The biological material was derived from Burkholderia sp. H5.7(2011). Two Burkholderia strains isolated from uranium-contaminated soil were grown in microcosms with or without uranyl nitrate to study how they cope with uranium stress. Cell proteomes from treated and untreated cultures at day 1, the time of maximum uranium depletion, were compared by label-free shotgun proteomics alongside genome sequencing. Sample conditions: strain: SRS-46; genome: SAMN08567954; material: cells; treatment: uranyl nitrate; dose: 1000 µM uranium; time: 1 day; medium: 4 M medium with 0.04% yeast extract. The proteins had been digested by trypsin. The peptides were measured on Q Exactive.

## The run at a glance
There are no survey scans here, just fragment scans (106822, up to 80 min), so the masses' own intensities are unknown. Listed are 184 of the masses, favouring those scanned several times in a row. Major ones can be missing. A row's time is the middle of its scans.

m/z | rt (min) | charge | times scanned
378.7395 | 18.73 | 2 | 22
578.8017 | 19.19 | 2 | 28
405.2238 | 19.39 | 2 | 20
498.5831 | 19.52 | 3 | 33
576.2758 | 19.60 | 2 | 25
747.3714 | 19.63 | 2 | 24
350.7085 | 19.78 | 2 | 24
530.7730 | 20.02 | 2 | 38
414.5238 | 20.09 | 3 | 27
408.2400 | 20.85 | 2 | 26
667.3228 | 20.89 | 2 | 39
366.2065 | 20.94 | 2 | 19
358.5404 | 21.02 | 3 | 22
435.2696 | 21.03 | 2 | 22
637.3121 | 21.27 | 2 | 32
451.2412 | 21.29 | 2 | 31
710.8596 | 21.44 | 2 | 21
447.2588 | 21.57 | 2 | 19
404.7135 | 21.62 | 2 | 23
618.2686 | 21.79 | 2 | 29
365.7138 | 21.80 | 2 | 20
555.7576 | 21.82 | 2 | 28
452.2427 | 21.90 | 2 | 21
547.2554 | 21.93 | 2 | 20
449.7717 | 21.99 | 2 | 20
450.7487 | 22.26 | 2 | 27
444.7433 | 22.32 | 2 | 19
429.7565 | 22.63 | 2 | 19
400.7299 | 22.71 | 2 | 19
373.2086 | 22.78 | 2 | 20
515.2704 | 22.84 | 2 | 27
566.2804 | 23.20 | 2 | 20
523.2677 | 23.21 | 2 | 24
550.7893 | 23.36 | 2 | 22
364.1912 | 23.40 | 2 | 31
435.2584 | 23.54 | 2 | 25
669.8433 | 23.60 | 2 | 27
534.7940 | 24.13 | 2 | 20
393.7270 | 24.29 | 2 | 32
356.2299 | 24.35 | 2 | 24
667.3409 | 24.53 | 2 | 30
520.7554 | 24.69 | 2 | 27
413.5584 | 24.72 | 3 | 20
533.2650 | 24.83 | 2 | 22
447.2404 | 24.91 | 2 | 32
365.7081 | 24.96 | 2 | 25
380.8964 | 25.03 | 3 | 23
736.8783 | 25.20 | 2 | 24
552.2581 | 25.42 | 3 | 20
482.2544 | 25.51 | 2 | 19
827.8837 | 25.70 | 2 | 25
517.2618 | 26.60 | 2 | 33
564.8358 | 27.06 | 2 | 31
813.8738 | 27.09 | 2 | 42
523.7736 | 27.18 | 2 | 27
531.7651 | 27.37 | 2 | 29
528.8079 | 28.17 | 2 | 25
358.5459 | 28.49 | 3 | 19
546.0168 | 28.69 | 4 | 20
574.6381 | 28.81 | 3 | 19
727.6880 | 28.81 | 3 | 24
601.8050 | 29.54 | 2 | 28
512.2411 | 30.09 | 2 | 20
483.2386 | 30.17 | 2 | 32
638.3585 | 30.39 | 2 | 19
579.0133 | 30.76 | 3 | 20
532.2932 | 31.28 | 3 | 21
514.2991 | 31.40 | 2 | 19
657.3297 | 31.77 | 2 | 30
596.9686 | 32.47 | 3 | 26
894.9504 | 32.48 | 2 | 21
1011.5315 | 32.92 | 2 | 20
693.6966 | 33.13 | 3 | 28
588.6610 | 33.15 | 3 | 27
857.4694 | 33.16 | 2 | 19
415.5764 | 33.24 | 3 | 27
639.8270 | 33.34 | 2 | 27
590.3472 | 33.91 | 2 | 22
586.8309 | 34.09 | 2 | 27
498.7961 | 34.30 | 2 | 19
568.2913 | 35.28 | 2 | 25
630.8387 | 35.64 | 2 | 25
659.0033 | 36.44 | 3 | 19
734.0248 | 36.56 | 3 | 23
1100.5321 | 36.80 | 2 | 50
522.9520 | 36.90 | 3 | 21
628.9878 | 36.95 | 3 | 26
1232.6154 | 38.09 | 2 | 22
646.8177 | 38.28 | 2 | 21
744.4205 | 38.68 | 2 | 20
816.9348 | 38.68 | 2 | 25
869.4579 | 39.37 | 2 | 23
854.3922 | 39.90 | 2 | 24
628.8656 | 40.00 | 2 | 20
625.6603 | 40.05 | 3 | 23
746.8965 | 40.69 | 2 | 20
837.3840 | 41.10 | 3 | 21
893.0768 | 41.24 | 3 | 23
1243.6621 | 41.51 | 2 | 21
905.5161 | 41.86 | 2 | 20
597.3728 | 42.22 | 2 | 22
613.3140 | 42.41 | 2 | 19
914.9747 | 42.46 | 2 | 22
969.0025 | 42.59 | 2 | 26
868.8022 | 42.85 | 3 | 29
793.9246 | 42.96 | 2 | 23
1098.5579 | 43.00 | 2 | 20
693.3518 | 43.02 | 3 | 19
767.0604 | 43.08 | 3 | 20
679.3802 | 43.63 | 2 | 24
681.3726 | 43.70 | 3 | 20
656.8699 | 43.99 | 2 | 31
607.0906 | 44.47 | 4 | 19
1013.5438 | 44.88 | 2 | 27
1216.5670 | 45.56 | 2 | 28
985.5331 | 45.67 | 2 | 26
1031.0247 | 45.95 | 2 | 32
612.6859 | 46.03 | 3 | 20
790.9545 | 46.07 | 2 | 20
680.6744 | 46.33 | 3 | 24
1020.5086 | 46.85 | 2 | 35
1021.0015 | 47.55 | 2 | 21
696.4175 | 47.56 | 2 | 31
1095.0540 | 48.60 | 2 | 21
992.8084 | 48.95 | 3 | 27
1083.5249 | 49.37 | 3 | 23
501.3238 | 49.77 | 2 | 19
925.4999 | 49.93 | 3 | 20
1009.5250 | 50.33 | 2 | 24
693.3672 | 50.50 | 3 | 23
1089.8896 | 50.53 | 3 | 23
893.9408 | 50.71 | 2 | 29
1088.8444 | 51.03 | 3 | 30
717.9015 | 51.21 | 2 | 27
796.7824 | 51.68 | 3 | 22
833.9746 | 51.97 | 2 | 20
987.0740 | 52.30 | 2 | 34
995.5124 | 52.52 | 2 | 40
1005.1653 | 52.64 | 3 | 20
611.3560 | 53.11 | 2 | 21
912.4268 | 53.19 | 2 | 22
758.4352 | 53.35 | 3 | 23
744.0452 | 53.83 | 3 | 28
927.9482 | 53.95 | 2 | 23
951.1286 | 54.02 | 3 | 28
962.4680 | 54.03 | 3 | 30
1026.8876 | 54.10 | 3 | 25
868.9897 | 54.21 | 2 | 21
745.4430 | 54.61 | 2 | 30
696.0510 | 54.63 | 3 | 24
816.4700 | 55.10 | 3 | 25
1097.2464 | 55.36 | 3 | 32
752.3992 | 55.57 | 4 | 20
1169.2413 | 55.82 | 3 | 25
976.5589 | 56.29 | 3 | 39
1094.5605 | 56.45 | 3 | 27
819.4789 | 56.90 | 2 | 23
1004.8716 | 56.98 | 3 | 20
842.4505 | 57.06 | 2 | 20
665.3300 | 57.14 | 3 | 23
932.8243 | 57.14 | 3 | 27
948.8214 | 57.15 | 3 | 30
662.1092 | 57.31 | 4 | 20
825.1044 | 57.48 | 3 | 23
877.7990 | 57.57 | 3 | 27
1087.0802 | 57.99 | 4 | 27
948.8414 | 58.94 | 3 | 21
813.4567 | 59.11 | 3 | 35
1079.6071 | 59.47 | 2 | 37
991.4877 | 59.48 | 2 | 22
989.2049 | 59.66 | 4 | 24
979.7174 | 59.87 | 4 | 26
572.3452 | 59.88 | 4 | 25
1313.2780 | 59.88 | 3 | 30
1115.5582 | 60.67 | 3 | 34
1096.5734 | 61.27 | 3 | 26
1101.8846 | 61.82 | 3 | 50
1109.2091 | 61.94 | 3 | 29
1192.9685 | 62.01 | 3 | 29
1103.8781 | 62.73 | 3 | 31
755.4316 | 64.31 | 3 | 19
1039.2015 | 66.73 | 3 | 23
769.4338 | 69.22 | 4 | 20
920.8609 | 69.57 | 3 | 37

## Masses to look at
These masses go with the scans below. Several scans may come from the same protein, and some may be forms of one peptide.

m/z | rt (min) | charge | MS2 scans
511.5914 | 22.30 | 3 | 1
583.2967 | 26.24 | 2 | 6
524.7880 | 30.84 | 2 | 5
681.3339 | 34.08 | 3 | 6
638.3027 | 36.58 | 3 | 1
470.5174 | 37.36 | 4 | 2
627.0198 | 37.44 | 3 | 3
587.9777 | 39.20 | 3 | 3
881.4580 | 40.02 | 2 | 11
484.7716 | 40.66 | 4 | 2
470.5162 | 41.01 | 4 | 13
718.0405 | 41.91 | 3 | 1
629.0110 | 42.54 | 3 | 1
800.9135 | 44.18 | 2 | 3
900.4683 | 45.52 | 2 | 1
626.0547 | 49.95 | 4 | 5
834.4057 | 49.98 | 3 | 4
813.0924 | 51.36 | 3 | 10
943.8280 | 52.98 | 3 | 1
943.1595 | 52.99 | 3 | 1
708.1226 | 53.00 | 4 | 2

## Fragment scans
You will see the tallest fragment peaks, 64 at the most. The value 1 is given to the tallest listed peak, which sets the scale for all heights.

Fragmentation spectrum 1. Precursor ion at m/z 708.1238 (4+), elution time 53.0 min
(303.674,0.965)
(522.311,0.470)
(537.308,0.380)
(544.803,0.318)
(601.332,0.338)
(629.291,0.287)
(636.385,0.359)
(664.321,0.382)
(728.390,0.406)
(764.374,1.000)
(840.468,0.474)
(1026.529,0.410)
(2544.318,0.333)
Match: ALYAEKLVQQGVISADDADGFVKAYR selected as M+2 (prob. 90%)
Peak assignments: y4 (537.308), y5 (636.385), y7 (840.468), y9 (1026.529), y12++ (664.321), y14++ (764.374), b11++ (601.332)

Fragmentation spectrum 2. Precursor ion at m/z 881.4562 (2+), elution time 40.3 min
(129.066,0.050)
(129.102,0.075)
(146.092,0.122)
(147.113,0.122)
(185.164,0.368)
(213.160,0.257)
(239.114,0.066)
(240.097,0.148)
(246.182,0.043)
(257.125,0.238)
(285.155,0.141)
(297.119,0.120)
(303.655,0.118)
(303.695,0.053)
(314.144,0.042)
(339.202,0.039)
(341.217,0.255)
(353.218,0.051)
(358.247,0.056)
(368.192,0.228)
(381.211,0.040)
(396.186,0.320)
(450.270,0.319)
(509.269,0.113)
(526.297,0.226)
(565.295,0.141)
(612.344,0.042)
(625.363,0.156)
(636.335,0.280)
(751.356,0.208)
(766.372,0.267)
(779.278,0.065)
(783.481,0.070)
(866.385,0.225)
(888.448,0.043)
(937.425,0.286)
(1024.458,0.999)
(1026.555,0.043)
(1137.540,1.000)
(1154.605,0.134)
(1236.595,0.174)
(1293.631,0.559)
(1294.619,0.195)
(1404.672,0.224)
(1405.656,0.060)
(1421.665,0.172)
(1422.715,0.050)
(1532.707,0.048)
Match: LVQQGVISADDADGFVK (prob. 99%)
Peak assignments: y1 (147.113), y2 (246.182), y4 (450.270), y5 (565.295), y6 (636.335), y7 (751.356), y8 (866.385), y9 (937.425), y10 (1024.458), y11 (1137.540), y12 (1236.595), y13 (1293.631), b2 (213.160), b3 (341.217), b5 (526.297), b6 (625.363), y1-H2O (129.102), y14-NH3 (1404.672), y15-NH3 (1532.707), y15-H2O++ (766.372), b5-NH3 (509.269), b13-H2O (1294.619), a2 (185.164), internal-QQ (257.125), internal-QGV (285.155), internal-QQG (314.144)

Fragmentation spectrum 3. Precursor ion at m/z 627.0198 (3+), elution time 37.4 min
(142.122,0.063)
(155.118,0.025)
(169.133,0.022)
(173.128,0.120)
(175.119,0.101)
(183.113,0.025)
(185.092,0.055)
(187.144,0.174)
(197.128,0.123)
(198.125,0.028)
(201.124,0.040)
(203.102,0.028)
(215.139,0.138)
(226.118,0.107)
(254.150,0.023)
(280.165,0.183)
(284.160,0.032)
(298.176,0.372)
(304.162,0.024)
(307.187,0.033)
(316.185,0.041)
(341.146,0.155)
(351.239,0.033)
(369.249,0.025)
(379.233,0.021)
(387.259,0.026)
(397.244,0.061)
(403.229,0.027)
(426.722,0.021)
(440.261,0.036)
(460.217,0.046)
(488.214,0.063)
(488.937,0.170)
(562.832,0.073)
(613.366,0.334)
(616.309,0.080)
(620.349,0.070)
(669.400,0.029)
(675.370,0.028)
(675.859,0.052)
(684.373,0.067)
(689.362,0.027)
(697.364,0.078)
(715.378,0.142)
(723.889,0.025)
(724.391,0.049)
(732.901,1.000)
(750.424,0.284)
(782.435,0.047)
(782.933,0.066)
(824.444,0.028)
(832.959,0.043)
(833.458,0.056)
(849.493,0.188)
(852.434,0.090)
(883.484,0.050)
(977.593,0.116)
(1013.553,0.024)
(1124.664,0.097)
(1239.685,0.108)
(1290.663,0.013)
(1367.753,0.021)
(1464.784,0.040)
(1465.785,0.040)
Match: ITTVPENFKVHPLVER (prob. 99%)
Peak assignments: y1 (175.119), y2 (304.162), y3 (403.229), y5 (613.366), y5++ (307.187), y6 (750.424), y7 (849.493), y8 (977.593), y9 (1124.664), y9++ (562.832), y11 (1367.753), y11++ (684.373), y12 (1464.784), y12++ (732.901), y13++ (782.435), y14++ (832.959), y15++ (883.484), b2 (215.139), b3 (316.185), y11-H2O++ (675.370), y11-NH3++ (675.859), y12-H2O++ (723.889), y12-NH3++ (724.391), y14-NH3++ (824.444), b2-H2O (197.128), b3-H2O (298.176), b4-H2O (397.244), a2 (187.144), internal-TV-CO (173.128), internal-TV-H2O (183.113), internal-TT-H2O (185.092), internal-TV (201.124), internal-TT (203.102), internal-PEN (341.146), internal-PENF (488.214), internal-PENFK (616.309), internal-PENFKV (715.378), y13++ M+1 (782.933), y14++ M+1 (833.458), y12 M+1 (1465.785)

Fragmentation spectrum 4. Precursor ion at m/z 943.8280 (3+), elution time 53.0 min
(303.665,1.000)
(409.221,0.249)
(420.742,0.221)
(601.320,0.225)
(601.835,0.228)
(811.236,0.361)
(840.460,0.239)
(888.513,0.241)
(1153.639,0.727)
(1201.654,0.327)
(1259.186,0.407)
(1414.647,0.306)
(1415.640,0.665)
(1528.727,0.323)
Match: ALYAEKLVQQGVISADDADGFVKAYR selected as M+2 (prob. 60%); alternatively anything else (prob. 40%)
Peak assignments: y3 (409.221), y7 (840.460), y7++ (420.742), y13 (1414.647), b8 (888.513), b11 (1201.654), y13 M+1 (1415.640)

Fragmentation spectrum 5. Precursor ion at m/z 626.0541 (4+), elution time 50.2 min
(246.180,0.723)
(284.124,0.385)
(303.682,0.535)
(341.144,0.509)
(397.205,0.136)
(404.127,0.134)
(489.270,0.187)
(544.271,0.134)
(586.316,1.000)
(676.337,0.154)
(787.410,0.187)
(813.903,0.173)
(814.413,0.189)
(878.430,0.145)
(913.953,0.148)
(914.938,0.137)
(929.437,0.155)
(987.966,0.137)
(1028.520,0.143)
Match: MPADLFAEFEGKHVDDLPAGDVK (prob. 90%)
Peak assignments: y2 (246.180), y5 (489.270), y6 (586.316), y8 (814.413), y9 (929.437), y10 (1028.520), y15++ (813.903), y16++ (878.430), y17++ (913.953), internal-PAD (284.124), internal-PAGD (341.144), internal-PADL (397.205), internal-PADLF (544.271)

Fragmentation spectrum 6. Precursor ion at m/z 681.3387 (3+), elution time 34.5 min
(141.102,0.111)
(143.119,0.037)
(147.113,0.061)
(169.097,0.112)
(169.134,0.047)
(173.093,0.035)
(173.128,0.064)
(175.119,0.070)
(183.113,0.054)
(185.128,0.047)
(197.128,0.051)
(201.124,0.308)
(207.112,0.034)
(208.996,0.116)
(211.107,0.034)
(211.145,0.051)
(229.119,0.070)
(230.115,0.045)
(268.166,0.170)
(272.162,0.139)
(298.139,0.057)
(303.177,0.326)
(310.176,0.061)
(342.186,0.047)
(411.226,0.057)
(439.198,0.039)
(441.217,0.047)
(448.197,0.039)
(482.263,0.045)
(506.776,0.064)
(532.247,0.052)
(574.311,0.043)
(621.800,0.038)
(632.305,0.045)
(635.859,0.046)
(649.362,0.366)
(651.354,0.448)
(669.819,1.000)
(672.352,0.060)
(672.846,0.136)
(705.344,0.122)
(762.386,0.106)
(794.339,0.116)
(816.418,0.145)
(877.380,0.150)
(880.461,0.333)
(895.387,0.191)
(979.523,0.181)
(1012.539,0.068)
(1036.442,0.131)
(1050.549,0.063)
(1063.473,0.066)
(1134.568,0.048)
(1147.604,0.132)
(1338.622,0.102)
Match: LGHNEQDTPAVTQPLMYK (prob. 99%)
Peak assignments: y1 (147.113), y2 (310.176), y3 (441.217), y5 (651.354), y7 (880.461), y8 (979.523), y9 (1050.549), y10 (1147.604), y10++ (574.311), b7 (794.339), b8 (895.387), b8++ (448.197), b10 (1063.473), b10++ (532.247), b12++ (632.305), y6-NH3 (762.386), b8-H2O (877.380), b8-H2O++ (439.198), a2 (143.119), internal-PAV (268.166), internal-AVT (272.162), internal-PLM (342.186)

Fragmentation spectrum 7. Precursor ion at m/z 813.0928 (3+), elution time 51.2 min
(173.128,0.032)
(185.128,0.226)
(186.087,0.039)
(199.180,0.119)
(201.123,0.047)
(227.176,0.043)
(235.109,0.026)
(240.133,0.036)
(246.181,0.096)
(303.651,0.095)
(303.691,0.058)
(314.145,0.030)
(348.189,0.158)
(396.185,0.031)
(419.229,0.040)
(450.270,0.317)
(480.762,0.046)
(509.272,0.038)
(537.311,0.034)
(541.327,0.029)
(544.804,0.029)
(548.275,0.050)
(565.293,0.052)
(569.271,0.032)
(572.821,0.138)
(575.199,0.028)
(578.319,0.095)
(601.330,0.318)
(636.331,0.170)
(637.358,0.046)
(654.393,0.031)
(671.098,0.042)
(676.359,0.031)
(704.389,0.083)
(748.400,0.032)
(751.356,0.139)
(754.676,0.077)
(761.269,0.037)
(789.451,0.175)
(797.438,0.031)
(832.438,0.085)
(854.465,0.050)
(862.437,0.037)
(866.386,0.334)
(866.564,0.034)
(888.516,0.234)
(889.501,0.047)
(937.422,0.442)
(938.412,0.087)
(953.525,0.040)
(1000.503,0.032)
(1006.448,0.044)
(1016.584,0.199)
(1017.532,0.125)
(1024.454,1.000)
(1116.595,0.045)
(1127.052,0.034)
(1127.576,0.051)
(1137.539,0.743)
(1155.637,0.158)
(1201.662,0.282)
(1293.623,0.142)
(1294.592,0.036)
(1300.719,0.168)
Compared with scan 2, the neutral mass is about 675.36 Da heavier. Recurring here: that scan's y5, y6, y7, y8, y9, y10, y11 and y13. Moved by the same mass: scan 2's b2 to 888.516 (b8 here), b3 to 1016.584 (b9 here), b5 to 1201.662 (b11 here), b6 to 1300.719 (b12 here).
Match: ALYAEKLVQQGVISADDADGFVK (prob. 99%)
Peak assignments: y2 (246.181), y4 (450.270), y5 (565.293), y6 (636.331), y7 (751.356), y8 (866.386), y9 (937.422), y10 (1024.454), y11 (1137.539), y11++ (569.271), y13 (1293.623), y21++ (1127.052), b2 (185.128), b3 (348.189), b4 (419.229), b5 (548.275), b6 (676.359), b7 (789.451), b8 (888.516), b9 (1016.584), b10++ (572.821), b11 (1201.662), b11++ (601.330), b12 (1300.719), y10-H2O (1006.448), internal-IS-CO (173.128), internal-QG (186.087), internal-IS (201.123), internal-YA (235.109), internal-QQG (314.145)

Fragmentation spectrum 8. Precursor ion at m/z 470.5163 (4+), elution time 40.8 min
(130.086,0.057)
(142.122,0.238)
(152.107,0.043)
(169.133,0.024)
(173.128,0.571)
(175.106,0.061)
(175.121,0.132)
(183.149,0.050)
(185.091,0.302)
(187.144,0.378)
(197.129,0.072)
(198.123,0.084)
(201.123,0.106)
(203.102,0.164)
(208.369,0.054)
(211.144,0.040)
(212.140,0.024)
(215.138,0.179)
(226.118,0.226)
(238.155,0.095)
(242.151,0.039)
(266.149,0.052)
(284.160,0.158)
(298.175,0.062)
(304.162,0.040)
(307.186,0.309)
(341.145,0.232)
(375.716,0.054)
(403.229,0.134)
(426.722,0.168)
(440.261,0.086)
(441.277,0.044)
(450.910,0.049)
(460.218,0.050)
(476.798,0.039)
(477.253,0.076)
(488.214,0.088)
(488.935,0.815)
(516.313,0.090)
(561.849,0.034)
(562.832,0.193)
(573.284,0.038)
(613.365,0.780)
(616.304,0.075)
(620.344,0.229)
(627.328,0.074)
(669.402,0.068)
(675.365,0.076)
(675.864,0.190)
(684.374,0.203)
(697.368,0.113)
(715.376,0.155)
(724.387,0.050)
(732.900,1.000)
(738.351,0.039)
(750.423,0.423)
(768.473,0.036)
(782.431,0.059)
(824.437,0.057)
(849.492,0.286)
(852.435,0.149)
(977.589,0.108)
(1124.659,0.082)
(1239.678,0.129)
The same neutral mass as scan 3, in a different charge state, but 3 min later. Recurring here: scan 3's y6, y7, y8, y9, y9++, y11++, y12++ and y13++.
Match: ITTVPENFKVHPLVER (prob. 99%)
Peak assignments: y1 (175.121), y2 (304.162), y3 (403.229), y4 (516.313), y5 (613.365), y5++ (307.186), y6 (750.423), y6++ (375.716), y7 (849.492), y8 (977.589), y9 (1124.659), y9++ (562.832), y11++ (684.374), y12++ (732.900), y12+++ (488.935), y13++ (782.431), b2 (215.138), y11-H2O++ (675.365), y11-NH3++ (675.864), y12-NH3++ (724.387), y14-NH3++ (824.437), b2-H2O (197.129), b3-H2O (298.175), a2 (187.144), internal-TV-CO (173.128), internal-TT-CO (175.106), internal-PL-CO (183.149), internal-TT-H2O (185.091), internal-TV (201.123), internal-TT (203.102), internal-PL (211.144), internal-PEN (341.145), internal-PENF (488.214), internal-PENFK (616.304), internal-PENFKV (715.376)

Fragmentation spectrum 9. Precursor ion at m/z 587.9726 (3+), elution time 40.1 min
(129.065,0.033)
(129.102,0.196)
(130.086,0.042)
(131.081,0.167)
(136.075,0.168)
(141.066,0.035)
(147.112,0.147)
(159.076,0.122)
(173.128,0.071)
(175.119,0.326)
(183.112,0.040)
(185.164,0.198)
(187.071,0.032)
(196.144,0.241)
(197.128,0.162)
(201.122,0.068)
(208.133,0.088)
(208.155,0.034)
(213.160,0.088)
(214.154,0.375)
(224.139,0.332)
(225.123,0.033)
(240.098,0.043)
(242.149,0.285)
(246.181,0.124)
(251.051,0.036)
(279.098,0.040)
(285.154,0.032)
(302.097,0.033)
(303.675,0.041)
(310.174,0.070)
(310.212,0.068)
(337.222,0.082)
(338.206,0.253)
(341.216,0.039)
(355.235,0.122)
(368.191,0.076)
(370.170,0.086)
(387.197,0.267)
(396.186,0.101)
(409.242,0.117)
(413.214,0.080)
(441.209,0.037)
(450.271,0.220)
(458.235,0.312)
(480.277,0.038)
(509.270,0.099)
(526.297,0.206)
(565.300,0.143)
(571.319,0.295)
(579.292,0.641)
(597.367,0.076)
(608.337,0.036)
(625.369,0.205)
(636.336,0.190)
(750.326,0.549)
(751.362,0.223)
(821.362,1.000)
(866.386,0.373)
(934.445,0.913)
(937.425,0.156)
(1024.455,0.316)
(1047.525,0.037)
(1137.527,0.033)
The same neutral mass as scan 2, in a different charge state and at about the same time. Recurring here: that scan's y4, y5, y6, y7, y8, y9, y10 and y11.
Match: LVQQGVISADDADGFVK (prob. 99%)
Peak assignments: y1 (147.112), y2 (246.181), y3++ (197.128), y4 (450.271), y5 (565.300), y6 (636.336), y7 (751.362), y8 (866.386), y9 (937.425), y10 (1024.455), y11 (1137.527), b2 (213.160), b3 (341.216), b5 (526.297), b6 (625.369), y1-H2O (129.102), y1-NH3 (130.086), b5-NH3 (509.270), b6-NH3 (608.337), a2 (185.164), a6 (597.367), internal-QGV (285.154), internal-ADD (302.097), internal-VQQG (413.214)

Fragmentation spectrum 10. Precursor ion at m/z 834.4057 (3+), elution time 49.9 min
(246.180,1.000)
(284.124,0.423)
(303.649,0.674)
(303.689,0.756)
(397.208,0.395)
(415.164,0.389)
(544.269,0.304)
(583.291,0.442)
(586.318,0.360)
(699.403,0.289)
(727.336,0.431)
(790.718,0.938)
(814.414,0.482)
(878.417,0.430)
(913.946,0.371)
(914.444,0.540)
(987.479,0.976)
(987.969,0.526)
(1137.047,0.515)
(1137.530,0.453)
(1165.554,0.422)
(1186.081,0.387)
The same neutral mass as scan 5, at another charge and at about the same time. The peaks in common include that scan's y2, y6, y16++ and y17++.
Match: MPADLFAEFEGKHVDDLPAGDVK (prob. 90%)
Peak assignments: y2 (246.180), y6 (586.318), y7 (699.403), y11++ (583.291), y16++ (878.417), y17++ (913.946), y18++ (987.479), y21++ (1137.047), y22+++ (790.718), b4 (415.164), internal-PAD (284.124), internal-PADL (397.208), y17++ M+1 (914.444)

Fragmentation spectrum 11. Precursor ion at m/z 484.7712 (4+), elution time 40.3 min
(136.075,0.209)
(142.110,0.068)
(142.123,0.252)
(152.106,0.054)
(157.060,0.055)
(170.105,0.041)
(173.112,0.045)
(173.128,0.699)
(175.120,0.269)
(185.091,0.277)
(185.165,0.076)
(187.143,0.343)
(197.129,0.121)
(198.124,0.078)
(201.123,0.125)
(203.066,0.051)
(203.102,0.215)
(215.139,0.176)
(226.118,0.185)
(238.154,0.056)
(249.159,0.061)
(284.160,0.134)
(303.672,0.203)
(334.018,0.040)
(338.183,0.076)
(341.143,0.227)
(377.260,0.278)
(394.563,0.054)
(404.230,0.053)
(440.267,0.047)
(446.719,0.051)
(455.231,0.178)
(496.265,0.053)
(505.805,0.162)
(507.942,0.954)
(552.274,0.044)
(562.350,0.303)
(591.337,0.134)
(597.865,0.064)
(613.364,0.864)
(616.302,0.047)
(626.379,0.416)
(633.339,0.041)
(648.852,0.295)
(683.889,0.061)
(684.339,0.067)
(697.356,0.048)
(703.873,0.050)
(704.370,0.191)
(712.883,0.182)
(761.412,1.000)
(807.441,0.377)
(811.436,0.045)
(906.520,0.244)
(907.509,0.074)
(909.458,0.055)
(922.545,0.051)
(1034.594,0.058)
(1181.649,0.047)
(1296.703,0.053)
Against scan 3, the neutral mass is about 57.02 Da heavier. The peaks in common include scan 3's b2, y1 and y5. Shifted by that mass, divided by the ion's charge: scan 3's y6 to 807.441, y7 to 906.520, y8 to 1034.594, y9++ to 591.337, y11++ to 712.883.
Match: ITTVPENFKVH[+57.0215]PLVER (prob. 90%)
Peak assignments: y1 (175.120), y5 (613.364), y6 (807.441), y6++ (404.230), y7 (906.520), y8 (1034.594), y9++ (591.337), y9+++ (394.563), y11++ (712.883), y12++ (761.412), y12+++ (507.942), b2 (215.139), y11-H2O++ (703.873), y11-NH3++ (704.370), b2-H2O (197.129), a2 (187.143), internal-TV-CO (173.128), internal-TT-H2O (185.091), internal-TV (201.123), internal-TT (203.102), internal-PEN (341.143), internal-PENFK (616.302)

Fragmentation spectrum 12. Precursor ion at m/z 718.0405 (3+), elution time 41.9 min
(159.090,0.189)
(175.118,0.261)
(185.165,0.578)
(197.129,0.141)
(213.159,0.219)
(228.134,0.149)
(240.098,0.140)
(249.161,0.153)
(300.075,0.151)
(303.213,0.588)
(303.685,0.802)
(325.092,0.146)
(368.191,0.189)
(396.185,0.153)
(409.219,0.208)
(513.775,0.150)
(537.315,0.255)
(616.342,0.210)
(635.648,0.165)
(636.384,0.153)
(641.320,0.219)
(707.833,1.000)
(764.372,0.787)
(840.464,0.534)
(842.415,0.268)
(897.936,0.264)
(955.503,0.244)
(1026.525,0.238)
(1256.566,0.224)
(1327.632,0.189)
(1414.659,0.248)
Against scan 2, this peptide measures about 390.20 Da heavier. Recurring here: scan 2's b2. Moved by the same mass: that scan's y1 to 537.315 (y4 here), y2 to 636.384 (y5 here), y4 to 840.464 (y7 here), y5 to 955.503 (y8 here), y6 to 1026.525 (y9 here).
Match: LVQQGVISADDADGFVKAYR (prob. 99%)
Peak assignments: y1 (175.118), y3 (409.219), y4 (537.315), y5 (636.384), y7 (840.464), y8 (955.503), y9 (1026.525), y9++ (513.775), y11 (1256.566), y12 (1327.632), y13 (1414.659), y13++ (707.833), y14++ (764.372), y16++ (842.415), b2 (213.159), y17-NH3++ (897.936), a2 (185.165), internal-VQ (228.134)

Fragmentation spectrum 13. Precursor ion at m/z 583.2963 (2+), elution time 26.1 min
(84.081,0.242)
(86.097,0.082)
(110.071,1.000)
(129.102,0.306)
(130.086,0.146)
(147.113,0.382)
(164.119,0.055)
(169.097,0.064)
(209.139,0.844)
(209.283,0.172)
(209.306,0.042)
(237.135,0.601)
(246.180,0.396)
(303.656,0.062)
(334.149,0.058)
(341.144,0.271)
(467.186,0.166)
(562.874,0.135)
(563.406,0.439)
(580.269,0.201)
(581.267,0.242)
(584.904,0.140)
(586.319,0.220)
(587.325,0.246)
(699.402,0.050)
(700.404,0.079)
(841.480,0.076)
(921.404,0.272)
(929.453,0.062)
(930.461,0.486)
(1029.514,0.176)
Relative to scan 5, the neutral mass is about 1335.61 Da lighter. The peaks in common include that scan's y2, y6 and y9.
Match: HVDDLPAGDVK (prob. 99%)
Peak assignments: y1 (147.113), y2 (246.180), y6 (586.319), y7 (699.402), y9 (929.453), b2 (237.135), b4 (467.186), b5 (580.269), y1-H2O (129.102), y1-NH3 (130.086), b3-H2O (334.149), a2 (209.139), internal-PA (169.097), internal-PAGD (341.144), Imm-K-NH3 (84.081), Imm-L/I (86.097), Imm-H (110.071)

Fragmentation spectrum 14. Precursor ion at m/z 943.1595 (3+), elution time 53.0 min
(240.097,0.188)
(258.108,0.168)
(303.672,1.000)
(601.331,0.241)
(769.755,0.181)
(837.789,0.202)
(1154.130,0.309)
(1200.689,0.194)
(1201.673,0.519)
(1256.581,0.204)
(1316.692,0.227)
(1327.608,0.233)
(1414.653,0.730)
Relative to scan 7, this peptide measures about 390.20 Da heavier. Shared peaks include that scan's b11++. Moved by the same mass: that scan's y8 to 1256.581 (y11 here), y9 to 1327.608 (y12 here), y10 to 1414.653 (y13 here).
Match: ALYAEKLVQQGVISADDADGFVKAYR (prob. 60%); alternatively anything else (prob. 40%)
Peak assignments: y11 (1256.581), y12 (1327.608), y13 (1414.653), b11++ (601.331)

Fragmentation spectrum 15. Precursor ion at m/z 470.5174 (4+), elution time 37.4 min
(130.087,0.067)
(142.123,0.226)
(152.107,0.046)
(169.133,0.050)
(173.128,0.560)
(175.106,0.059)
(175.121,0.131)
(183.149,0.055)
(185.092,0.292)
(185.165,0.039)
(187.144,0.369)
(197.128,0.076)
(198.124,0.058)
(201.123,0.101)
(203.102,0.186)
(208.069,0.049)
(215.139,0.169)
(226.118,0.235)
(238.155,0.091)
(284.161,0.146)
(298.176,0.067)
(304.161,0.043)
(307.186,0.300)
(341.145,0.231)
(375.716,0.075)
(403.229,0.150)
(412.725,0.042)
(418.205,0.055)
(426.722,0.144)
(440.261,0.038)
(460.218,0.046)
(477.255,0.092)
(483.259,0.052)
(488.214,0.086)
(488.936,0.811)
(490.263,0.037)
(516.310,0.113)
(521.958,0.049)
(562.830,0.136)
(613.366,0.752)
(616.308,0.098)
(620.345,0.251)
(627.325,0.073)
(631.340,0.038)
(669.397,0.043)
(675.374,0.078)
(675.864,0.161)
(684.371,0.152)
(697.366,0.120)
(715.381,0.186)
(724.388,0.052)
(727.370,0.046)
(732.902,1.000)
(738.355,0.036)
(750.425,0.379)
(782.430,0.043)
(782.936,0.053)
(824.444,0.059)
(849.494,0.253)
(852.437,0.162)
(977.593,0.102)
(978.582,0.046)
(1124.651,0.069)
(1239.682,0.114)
The same neutral mass as scan 3, in a different charge state and at about the same time. Recurring here: scan 3's y6, y7, y8, y9, y9++, y11++, y12++ and y13++.
Match: ITTVPENFKVHPLVER (prob. 99%)
Peak assignments: y1 (175.121), y2 (304.161), y3 (403.229), y4 (516.310), y5 (613.366), y5++ (307.186), y6 (750.425), y6++ (375.716), y7 (849.494), y8 (977.593), y9 (1124.651), y9++ (562.830), y11++ (684.371), y12++ (732.902), y12+++ (488.936), y13++ (782.430), y13+++ (521.958), b2 (215.139), y11-H2O++ (675.374), y11-NH3++ (675.864), y12-NH3++ (724.388), y14-NH3++ (824.444), b2-H2O (197.128), b3-H2O (298.176), a2 (187.144), internal-TV-CO (173.128), internal-TT-CO (175.106), internal-TT-H2O (185.092), internal-TV (201.123), internal-TT (203.102), internal-PEN (341.145), internal-PENF (488.214), internal-PENFK (616.308), internal-PENFKV (715.381), y13++ M+1 (782.936)

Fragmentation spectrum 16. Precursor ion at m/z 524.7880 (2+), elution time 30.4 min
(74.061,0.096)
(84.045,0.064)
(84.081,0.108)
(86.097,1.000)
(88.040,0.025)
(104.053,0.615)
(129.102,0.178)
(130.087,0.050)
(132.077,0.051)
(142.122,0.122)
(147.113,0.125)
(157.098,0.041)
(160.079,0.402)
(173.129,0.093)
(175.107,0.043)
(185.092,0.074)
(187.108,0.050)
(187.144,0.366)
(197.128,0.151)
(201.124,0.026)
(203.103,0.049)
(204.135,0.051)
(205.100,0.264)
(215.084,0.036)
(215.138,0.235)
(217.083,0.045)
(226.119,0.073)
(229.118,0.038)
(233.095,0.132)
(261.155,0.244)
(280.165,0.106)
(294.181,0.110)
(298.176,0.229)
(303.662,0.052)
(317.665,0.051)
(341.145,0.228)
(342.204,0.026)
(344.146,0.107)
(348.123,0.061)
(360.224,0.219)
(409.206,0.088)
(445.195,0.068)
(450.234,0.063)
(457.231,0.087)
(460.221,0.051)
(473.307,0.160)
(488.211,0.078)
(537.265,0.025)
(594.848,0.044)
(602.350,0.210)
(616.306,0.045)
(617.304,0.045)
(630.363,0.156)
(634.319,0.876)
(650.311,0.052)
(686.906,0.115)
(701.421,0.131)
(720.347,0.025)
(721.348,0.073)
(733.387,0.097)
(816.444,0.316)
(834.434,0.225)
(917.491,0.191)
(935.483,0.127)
Compared with scan 8, the neutral mass is about 830.47 Da lighter. Recurring here: scan 8's b2. Shifted by that mass, divided by the ion's charge: scan 8's y8 to 147.113 (y1 here), y9 to 294.181 (y2 here), y12++ to 317.665 (y5++ here).
Match: ITTVPENFK (prob. 99%)
Peak assignments: y1 (147.113), y2 (294.181), y4 (537.265), y5 (634.319), y5++ (317.665), y6 (733.387), y7 (834.434), y8 (935.483), b2 (215.138), y1-H2O (129.102), y1-NH3 (130.087), y5-H2O (616.306), y7-NH3++ (409.206), b2-H2O (197.128), b3-H2O (298.176), a2 (187.144), internal-TV-CO (173.129), internal-TT-CO (175.107), internal-TT-H2O (185.092), internal-TV (201.124), internal-TT (203.103), internal-PEN (341.145), internal-PENF (488.211), Imm-T (74.061), Imm-E-H2O (84.045), Imm-K-NH3 (84.081), Imm-L/I (86.097)
Another precursor seems to contribute: MTDVEIVGGK (2+), giving y2 (204.135), b2 (233.095), y3 (261.155), b3 (348.123), y4 (360.224), y5 (473.307), y6 (602.350), y7 (701.421), y8 (816.444), y9 (917.491)

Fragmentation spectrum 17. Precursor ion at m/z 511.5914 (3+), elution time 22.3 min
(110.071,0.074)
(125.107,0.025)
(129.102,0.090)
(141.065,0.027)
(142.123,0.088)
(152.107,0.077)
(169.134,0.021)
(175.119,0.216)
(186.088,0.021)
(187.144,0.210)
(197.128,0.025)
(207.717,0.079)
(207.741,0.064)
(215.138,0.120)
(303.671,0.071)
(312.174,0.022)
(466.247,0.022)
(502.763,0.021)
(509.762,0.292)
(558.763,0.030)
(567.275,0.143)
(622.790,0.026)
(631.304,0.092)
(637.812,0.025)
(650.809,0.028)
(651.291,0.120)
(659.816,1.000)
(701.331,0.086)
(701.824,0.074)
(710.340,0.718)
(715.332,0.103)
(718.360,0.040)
Match: LTGQDSGRGTFTHR (prob. 99%)
Peak assignments: y1 (175.119), y2 (312.174), y6 (718.360), y8++ (466.247), y9++ (509.762), y10++ (567.275), y11++ (631.304), y12++ (659.816), y13++ (710.340), b2 (215.138), y6-NH3 (701.331), y10-NH3++ (558.763), y11-NH3++ (622.790), y12-H2O++ (650.809), y13-NH3++ (701.824), b2-H2O (197.128), a2 (187.144), internal-GQ (186.088), Imm-H (110.071)

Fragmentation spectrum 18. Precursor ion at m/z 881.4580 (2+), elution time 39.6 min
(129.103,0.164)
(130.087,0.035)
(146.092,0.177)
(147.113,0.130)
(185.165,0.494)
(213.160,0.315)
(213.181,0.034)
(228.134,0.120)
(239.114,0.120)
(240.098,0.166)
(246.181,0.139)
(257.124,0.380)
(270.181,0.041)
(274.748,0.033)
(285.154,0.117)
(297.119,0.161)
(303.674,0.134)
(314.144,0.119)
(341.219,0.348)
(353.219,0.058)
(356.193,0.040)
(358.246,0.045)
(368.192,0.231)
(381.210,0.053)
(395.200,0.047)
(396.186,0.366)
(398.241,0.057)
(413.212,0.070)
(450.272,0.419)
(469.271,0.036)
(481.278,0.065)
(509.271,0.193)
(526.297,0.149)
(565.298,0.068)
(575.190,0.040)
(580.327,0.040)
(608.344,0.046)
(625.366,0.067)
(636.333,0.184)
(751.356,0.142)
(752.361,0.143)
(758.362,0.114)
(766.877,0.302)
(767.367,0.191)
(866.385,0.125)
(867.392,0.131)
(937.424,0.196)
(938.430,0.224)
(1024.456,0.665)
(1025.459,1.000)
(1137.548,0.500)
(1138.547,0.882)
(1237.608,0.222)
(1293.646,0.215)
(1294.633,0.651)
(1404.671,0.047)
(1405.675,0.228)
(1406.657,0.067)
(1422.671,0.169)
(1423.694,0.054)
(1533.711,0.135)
The same precursor as scan 2. Recurring here: scan 2's y5, y6, y7, y8, y9, y10, y11 and y13.
Match: LVQQGVISADDADGFVK (prob. 99%)
Peak assignments: y1 (147.113), y2 (246.181), y4 (450.272), y5 (565.298), y6 (636.333), y7 (751.356), y8 (866.385), y9 (937.424), y10 (1024.456), y11 (1137.548), y13 (1293.646), b2 (213.160), b3 (341.219), b4 (469.271), b5 (526.297), b6 (625.366), y1-H2O (129.103), y1-NH3 (130.087), y14-NH3 (1404.671), b5-NH3 (509.271), b6-NH3 (608.344), b13-H2O (1294.633), a2 (185.165), internal-VQ (228.134), internal-QQ (257.124), internal-GVI (270.181), internal-QGV (285.154), internal-QQG (314.144), internal-VQQ (356.193), internal-QGVI (398.241), internal-VQQG (413.212), y8 M+1 (867.392), y9 M+1 (938.430)

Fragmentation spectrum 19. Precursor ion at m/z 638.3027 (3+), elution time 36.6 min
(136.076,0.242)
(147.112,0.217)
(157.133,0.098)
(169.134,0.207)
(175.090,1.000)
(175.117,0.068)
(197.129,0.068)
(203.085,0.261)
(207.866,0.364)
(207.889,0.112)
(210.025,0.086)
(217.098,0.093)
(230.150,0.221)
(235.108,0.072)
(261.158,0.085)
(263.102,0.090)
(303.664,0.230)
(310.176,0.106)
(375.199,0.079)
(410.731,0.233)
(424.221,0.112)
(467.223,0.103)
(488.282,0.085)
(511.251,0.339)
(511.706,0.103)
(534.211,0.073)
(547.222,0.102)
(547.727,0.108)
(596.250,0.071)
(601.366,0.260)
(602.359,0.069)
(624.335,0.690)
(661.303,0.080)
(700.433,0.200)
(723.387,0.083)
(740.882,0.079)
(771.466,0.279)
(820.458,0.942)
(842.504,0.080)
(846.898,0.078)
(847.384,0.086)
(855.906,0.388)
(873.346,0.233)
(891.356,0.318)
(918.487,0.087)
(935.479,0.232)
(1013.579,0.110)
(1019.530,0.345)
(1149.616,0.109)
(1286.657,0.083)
Match: unidentified

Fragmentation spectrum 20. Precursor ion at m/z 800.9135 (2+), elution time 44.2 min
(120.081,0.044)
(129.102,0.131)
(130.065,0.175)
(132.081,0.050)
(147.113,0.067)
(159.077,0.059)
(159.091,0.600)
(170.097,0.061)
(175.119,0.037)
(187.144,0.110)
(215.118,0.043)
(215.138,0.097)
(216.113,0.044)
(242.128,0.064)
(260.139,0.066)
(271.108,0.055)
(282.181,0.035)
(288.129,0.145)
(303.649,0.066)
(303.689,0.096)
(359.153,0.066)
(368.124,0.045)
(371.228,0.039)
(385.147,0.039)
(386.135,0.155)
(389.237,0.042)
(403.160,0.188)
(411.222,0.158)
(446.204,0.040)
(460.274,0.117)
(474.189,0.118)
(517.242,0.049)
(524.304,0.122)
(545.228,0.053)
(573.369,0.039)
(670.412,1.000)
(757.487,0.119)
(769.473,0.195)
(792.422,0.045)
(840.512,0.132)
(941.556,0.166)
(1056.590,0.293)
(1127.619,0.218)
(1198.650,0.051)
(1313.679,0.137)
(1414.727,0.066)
Match: WTDAADTAVPLAELK (prob. 99%)
Peak assignments: y1 (147.113), y3 (389.237), y4 (460.274), y5 (573.369), y6 (670.412), y7 (769.473), y8 (840.512), y9 (941.556), y10 (1056.590), y11 (1127.619), y12 (1198.650), y13 (1313.679), y14 (1414.727), b2 (288.129), b3 (403.160), b4 (474.189), b5 (545.228), y1-H2O (129.102), y3-H2O (371.228), b3-H2O (385.147), a2 (260.139), internal-PLA (282.181), internal-TDAA (359.153), internal-PLAE (411.222), internal-PLAEL (524.304), Imm-W (159.091)

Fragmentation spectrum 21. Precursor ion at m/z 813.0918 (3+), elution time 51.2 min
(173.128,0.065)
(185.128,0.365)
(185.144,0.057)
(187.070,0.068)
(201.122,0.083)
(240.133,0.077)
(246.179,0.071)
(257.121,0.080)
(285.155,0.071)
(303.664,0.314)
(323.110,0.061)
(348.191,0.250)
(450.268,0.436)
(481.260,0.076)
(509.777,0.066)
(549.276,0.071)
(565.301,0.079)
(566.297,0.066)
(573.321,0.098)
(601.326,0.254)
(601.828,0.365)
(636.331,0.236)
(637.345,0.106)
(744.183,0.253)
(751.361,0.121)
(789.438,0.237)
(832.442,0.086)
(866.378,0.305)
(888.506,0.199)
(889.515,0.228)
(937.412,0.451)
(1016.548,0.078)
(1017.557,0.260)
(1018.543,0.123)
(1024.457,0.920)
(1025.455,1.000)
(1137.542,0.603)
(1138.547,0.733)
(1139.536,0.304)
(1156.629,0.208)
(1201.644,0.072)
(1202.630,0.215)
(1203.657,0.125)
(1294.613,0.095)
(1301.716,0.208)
The same precursor as scan 7 and at about the same time. Shared peaks include scan 7's y4, y5, y6, y7, y8, y9, y10 and y11.
Match: ALYAEKLVQQGVISADDADGFVK (prob. 99%)
Peak assignments: y2 (246.179), y4 (450.268), y5 (565.301), y6 (636.331), y7 (751.361), y8 (866.378), y9 (937.412), y10 (1024.457), y11 (1137.542), b2 (185.128), b3 (348.191), b7 (789.438), b8 (888.506), b11 (1201.644), b11++ (601.326), internal-IS-CO (173.128), internal-AD (187.070), internal-IS (201.122), internal-QQ (257.121), internal-QGV (285.155), b11++ M+1 (601.828), y10 M+1 (1025.455), y11 M+1 (1138.547)

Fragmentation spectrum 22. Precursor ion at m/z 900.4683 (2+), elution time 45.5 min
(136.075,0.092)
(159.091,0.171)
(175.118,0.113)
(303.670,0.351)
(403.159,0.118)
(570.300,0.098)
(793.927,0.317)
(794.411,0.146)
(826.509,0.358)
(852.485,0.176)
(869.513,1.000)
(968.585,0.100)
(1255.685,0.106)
Match: WTDAADTAVPLAELK[+43.0058]R (prob. 30%); alternatively anything else (prob. 70%)
Peak assignments: y1 (175.118), y7 (869.513), y8 (968.585), y11 (1255.685), b3 (403.159), y7-NH3 (852.485), Imm-W (159.091)

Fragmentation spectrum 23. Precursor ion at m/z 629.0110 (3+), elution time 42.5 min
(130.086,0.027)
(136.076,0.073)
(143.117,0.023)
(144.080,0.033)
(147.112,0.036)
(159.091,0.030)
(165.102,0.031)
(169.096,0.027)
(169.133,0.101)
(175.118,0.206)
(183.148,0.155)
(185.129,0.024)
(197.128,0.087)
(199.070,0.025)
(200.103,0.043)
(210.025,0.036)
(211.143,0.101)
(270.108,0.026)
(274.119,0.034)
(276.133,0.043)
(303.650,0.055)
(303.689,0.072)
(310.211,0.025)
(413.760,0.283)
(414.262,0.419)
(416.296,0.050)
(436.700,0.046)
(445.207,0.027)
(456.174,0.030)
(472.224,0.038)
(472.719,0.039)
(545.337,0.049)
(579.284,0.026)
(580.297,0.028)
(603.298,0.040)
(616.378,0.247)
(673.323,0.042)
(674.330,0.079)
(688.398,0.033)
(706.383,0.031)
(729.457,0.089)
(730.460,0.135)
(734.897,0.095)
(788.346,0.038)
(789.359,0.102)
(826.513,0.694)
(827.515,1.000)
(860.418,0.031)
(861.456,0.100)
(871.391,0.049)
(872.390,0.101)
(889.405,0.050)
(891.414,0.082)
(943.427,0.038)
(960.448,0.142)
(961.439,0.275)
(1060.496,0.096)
Match: KWTDAADTAVPLAELKR (prob. 99%)
Peak assignments: y1 (175.118), y3 (416.296), y4 (545.337), y5 (616.378), y6 (729.457), y7 (826.513), y7++ (413.760), b6 (673.323), b7 (788.346), b8 (889.405), b8++ (445.207), b9 (960.448), b3-NH3++ (200.103), b8-H2O (871.391), b8-NH3 (872.390), b8-NH3++ (436.700), b9-NH3 (943.427), internal-VPL (310.211), Imm-W (159.091)

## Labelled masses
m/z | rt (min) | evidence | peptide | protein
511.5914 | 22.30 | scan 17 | LTGQDSGRGTFTHR | sucA
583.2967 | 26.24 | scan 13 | HVDDLPAGDVK | sucA
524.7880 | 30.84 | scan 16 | ITTVPENFK | sucA
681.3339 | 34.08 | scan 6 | LGHNEQDTPAVTQPLMYK | sucA
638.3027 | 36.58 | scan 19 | unknown | -
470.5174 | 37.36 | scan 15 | ITTVPENFKVHPLVER | sucA
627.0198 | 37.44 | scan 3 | ITTVPENFKVHPLVER | sucA
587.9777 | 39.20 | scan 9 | LVQQGVISADDADGFVK | sucA
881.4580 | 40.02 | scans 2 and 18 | LVQQGVISADDADGFVK | sucA
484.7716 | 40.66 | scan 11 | ITTVPENFKVH[+57.0215]PLVER | sucA
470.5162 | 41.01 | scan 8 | ITTVPENFKVHPLVER | sucA
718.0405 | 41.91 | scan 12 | LVQQGVISADDADGFVKAYR | sucA
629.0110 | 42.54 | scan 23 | KWTDAADTAVPLAELKR | sucA
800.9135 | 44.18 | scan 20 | WTDAADTAVPLAELK | sucA
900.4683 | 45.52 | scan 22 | WTDAADTAVPLAELK[+43.0058]R (only a guess) | sucA, if the peptide is right
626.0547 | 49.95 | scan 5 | MPADLFAEFEGKHVDDLPAGDVK | sucA
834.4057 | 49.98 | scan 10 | MPADLFAEFEGKHVDDLPAGDVK | sucA
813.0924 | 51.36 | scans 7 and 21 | ALYAEKLVQQGVISADDADGFVK | sucA
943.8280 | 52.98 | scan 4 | ALYAEKLVQQGVISADDADGFVKAYR selected as M+2 (uncertain) | sucA, if the peptide is right
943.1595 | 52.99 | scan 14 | ALYAEKLVQQGVISADDADGFVKAYR (uncertain) | sucA, if the peptide is right
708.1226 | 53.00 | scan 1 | ALYAEKLVQQGVISADDADGFVKAYR selected as M+2 | sucA

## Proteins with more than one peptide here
- Scans 1, 2, 3, 5, 6, 7, 8, 9, 10, 11, 12, 13, 15, 16, 17, 18, 20, 21 and 23: 12 peptides of 2-oxoglutarate dehydrogenase E1 component (sucA, A0A103QVG9, Burkholderia ubonensis). These scans cover residues 281-303, 465-482, 492-517, 549-565, 570-585 and 622-635 of its 954 residues. Scans 4, 14 and 22 may belong here too.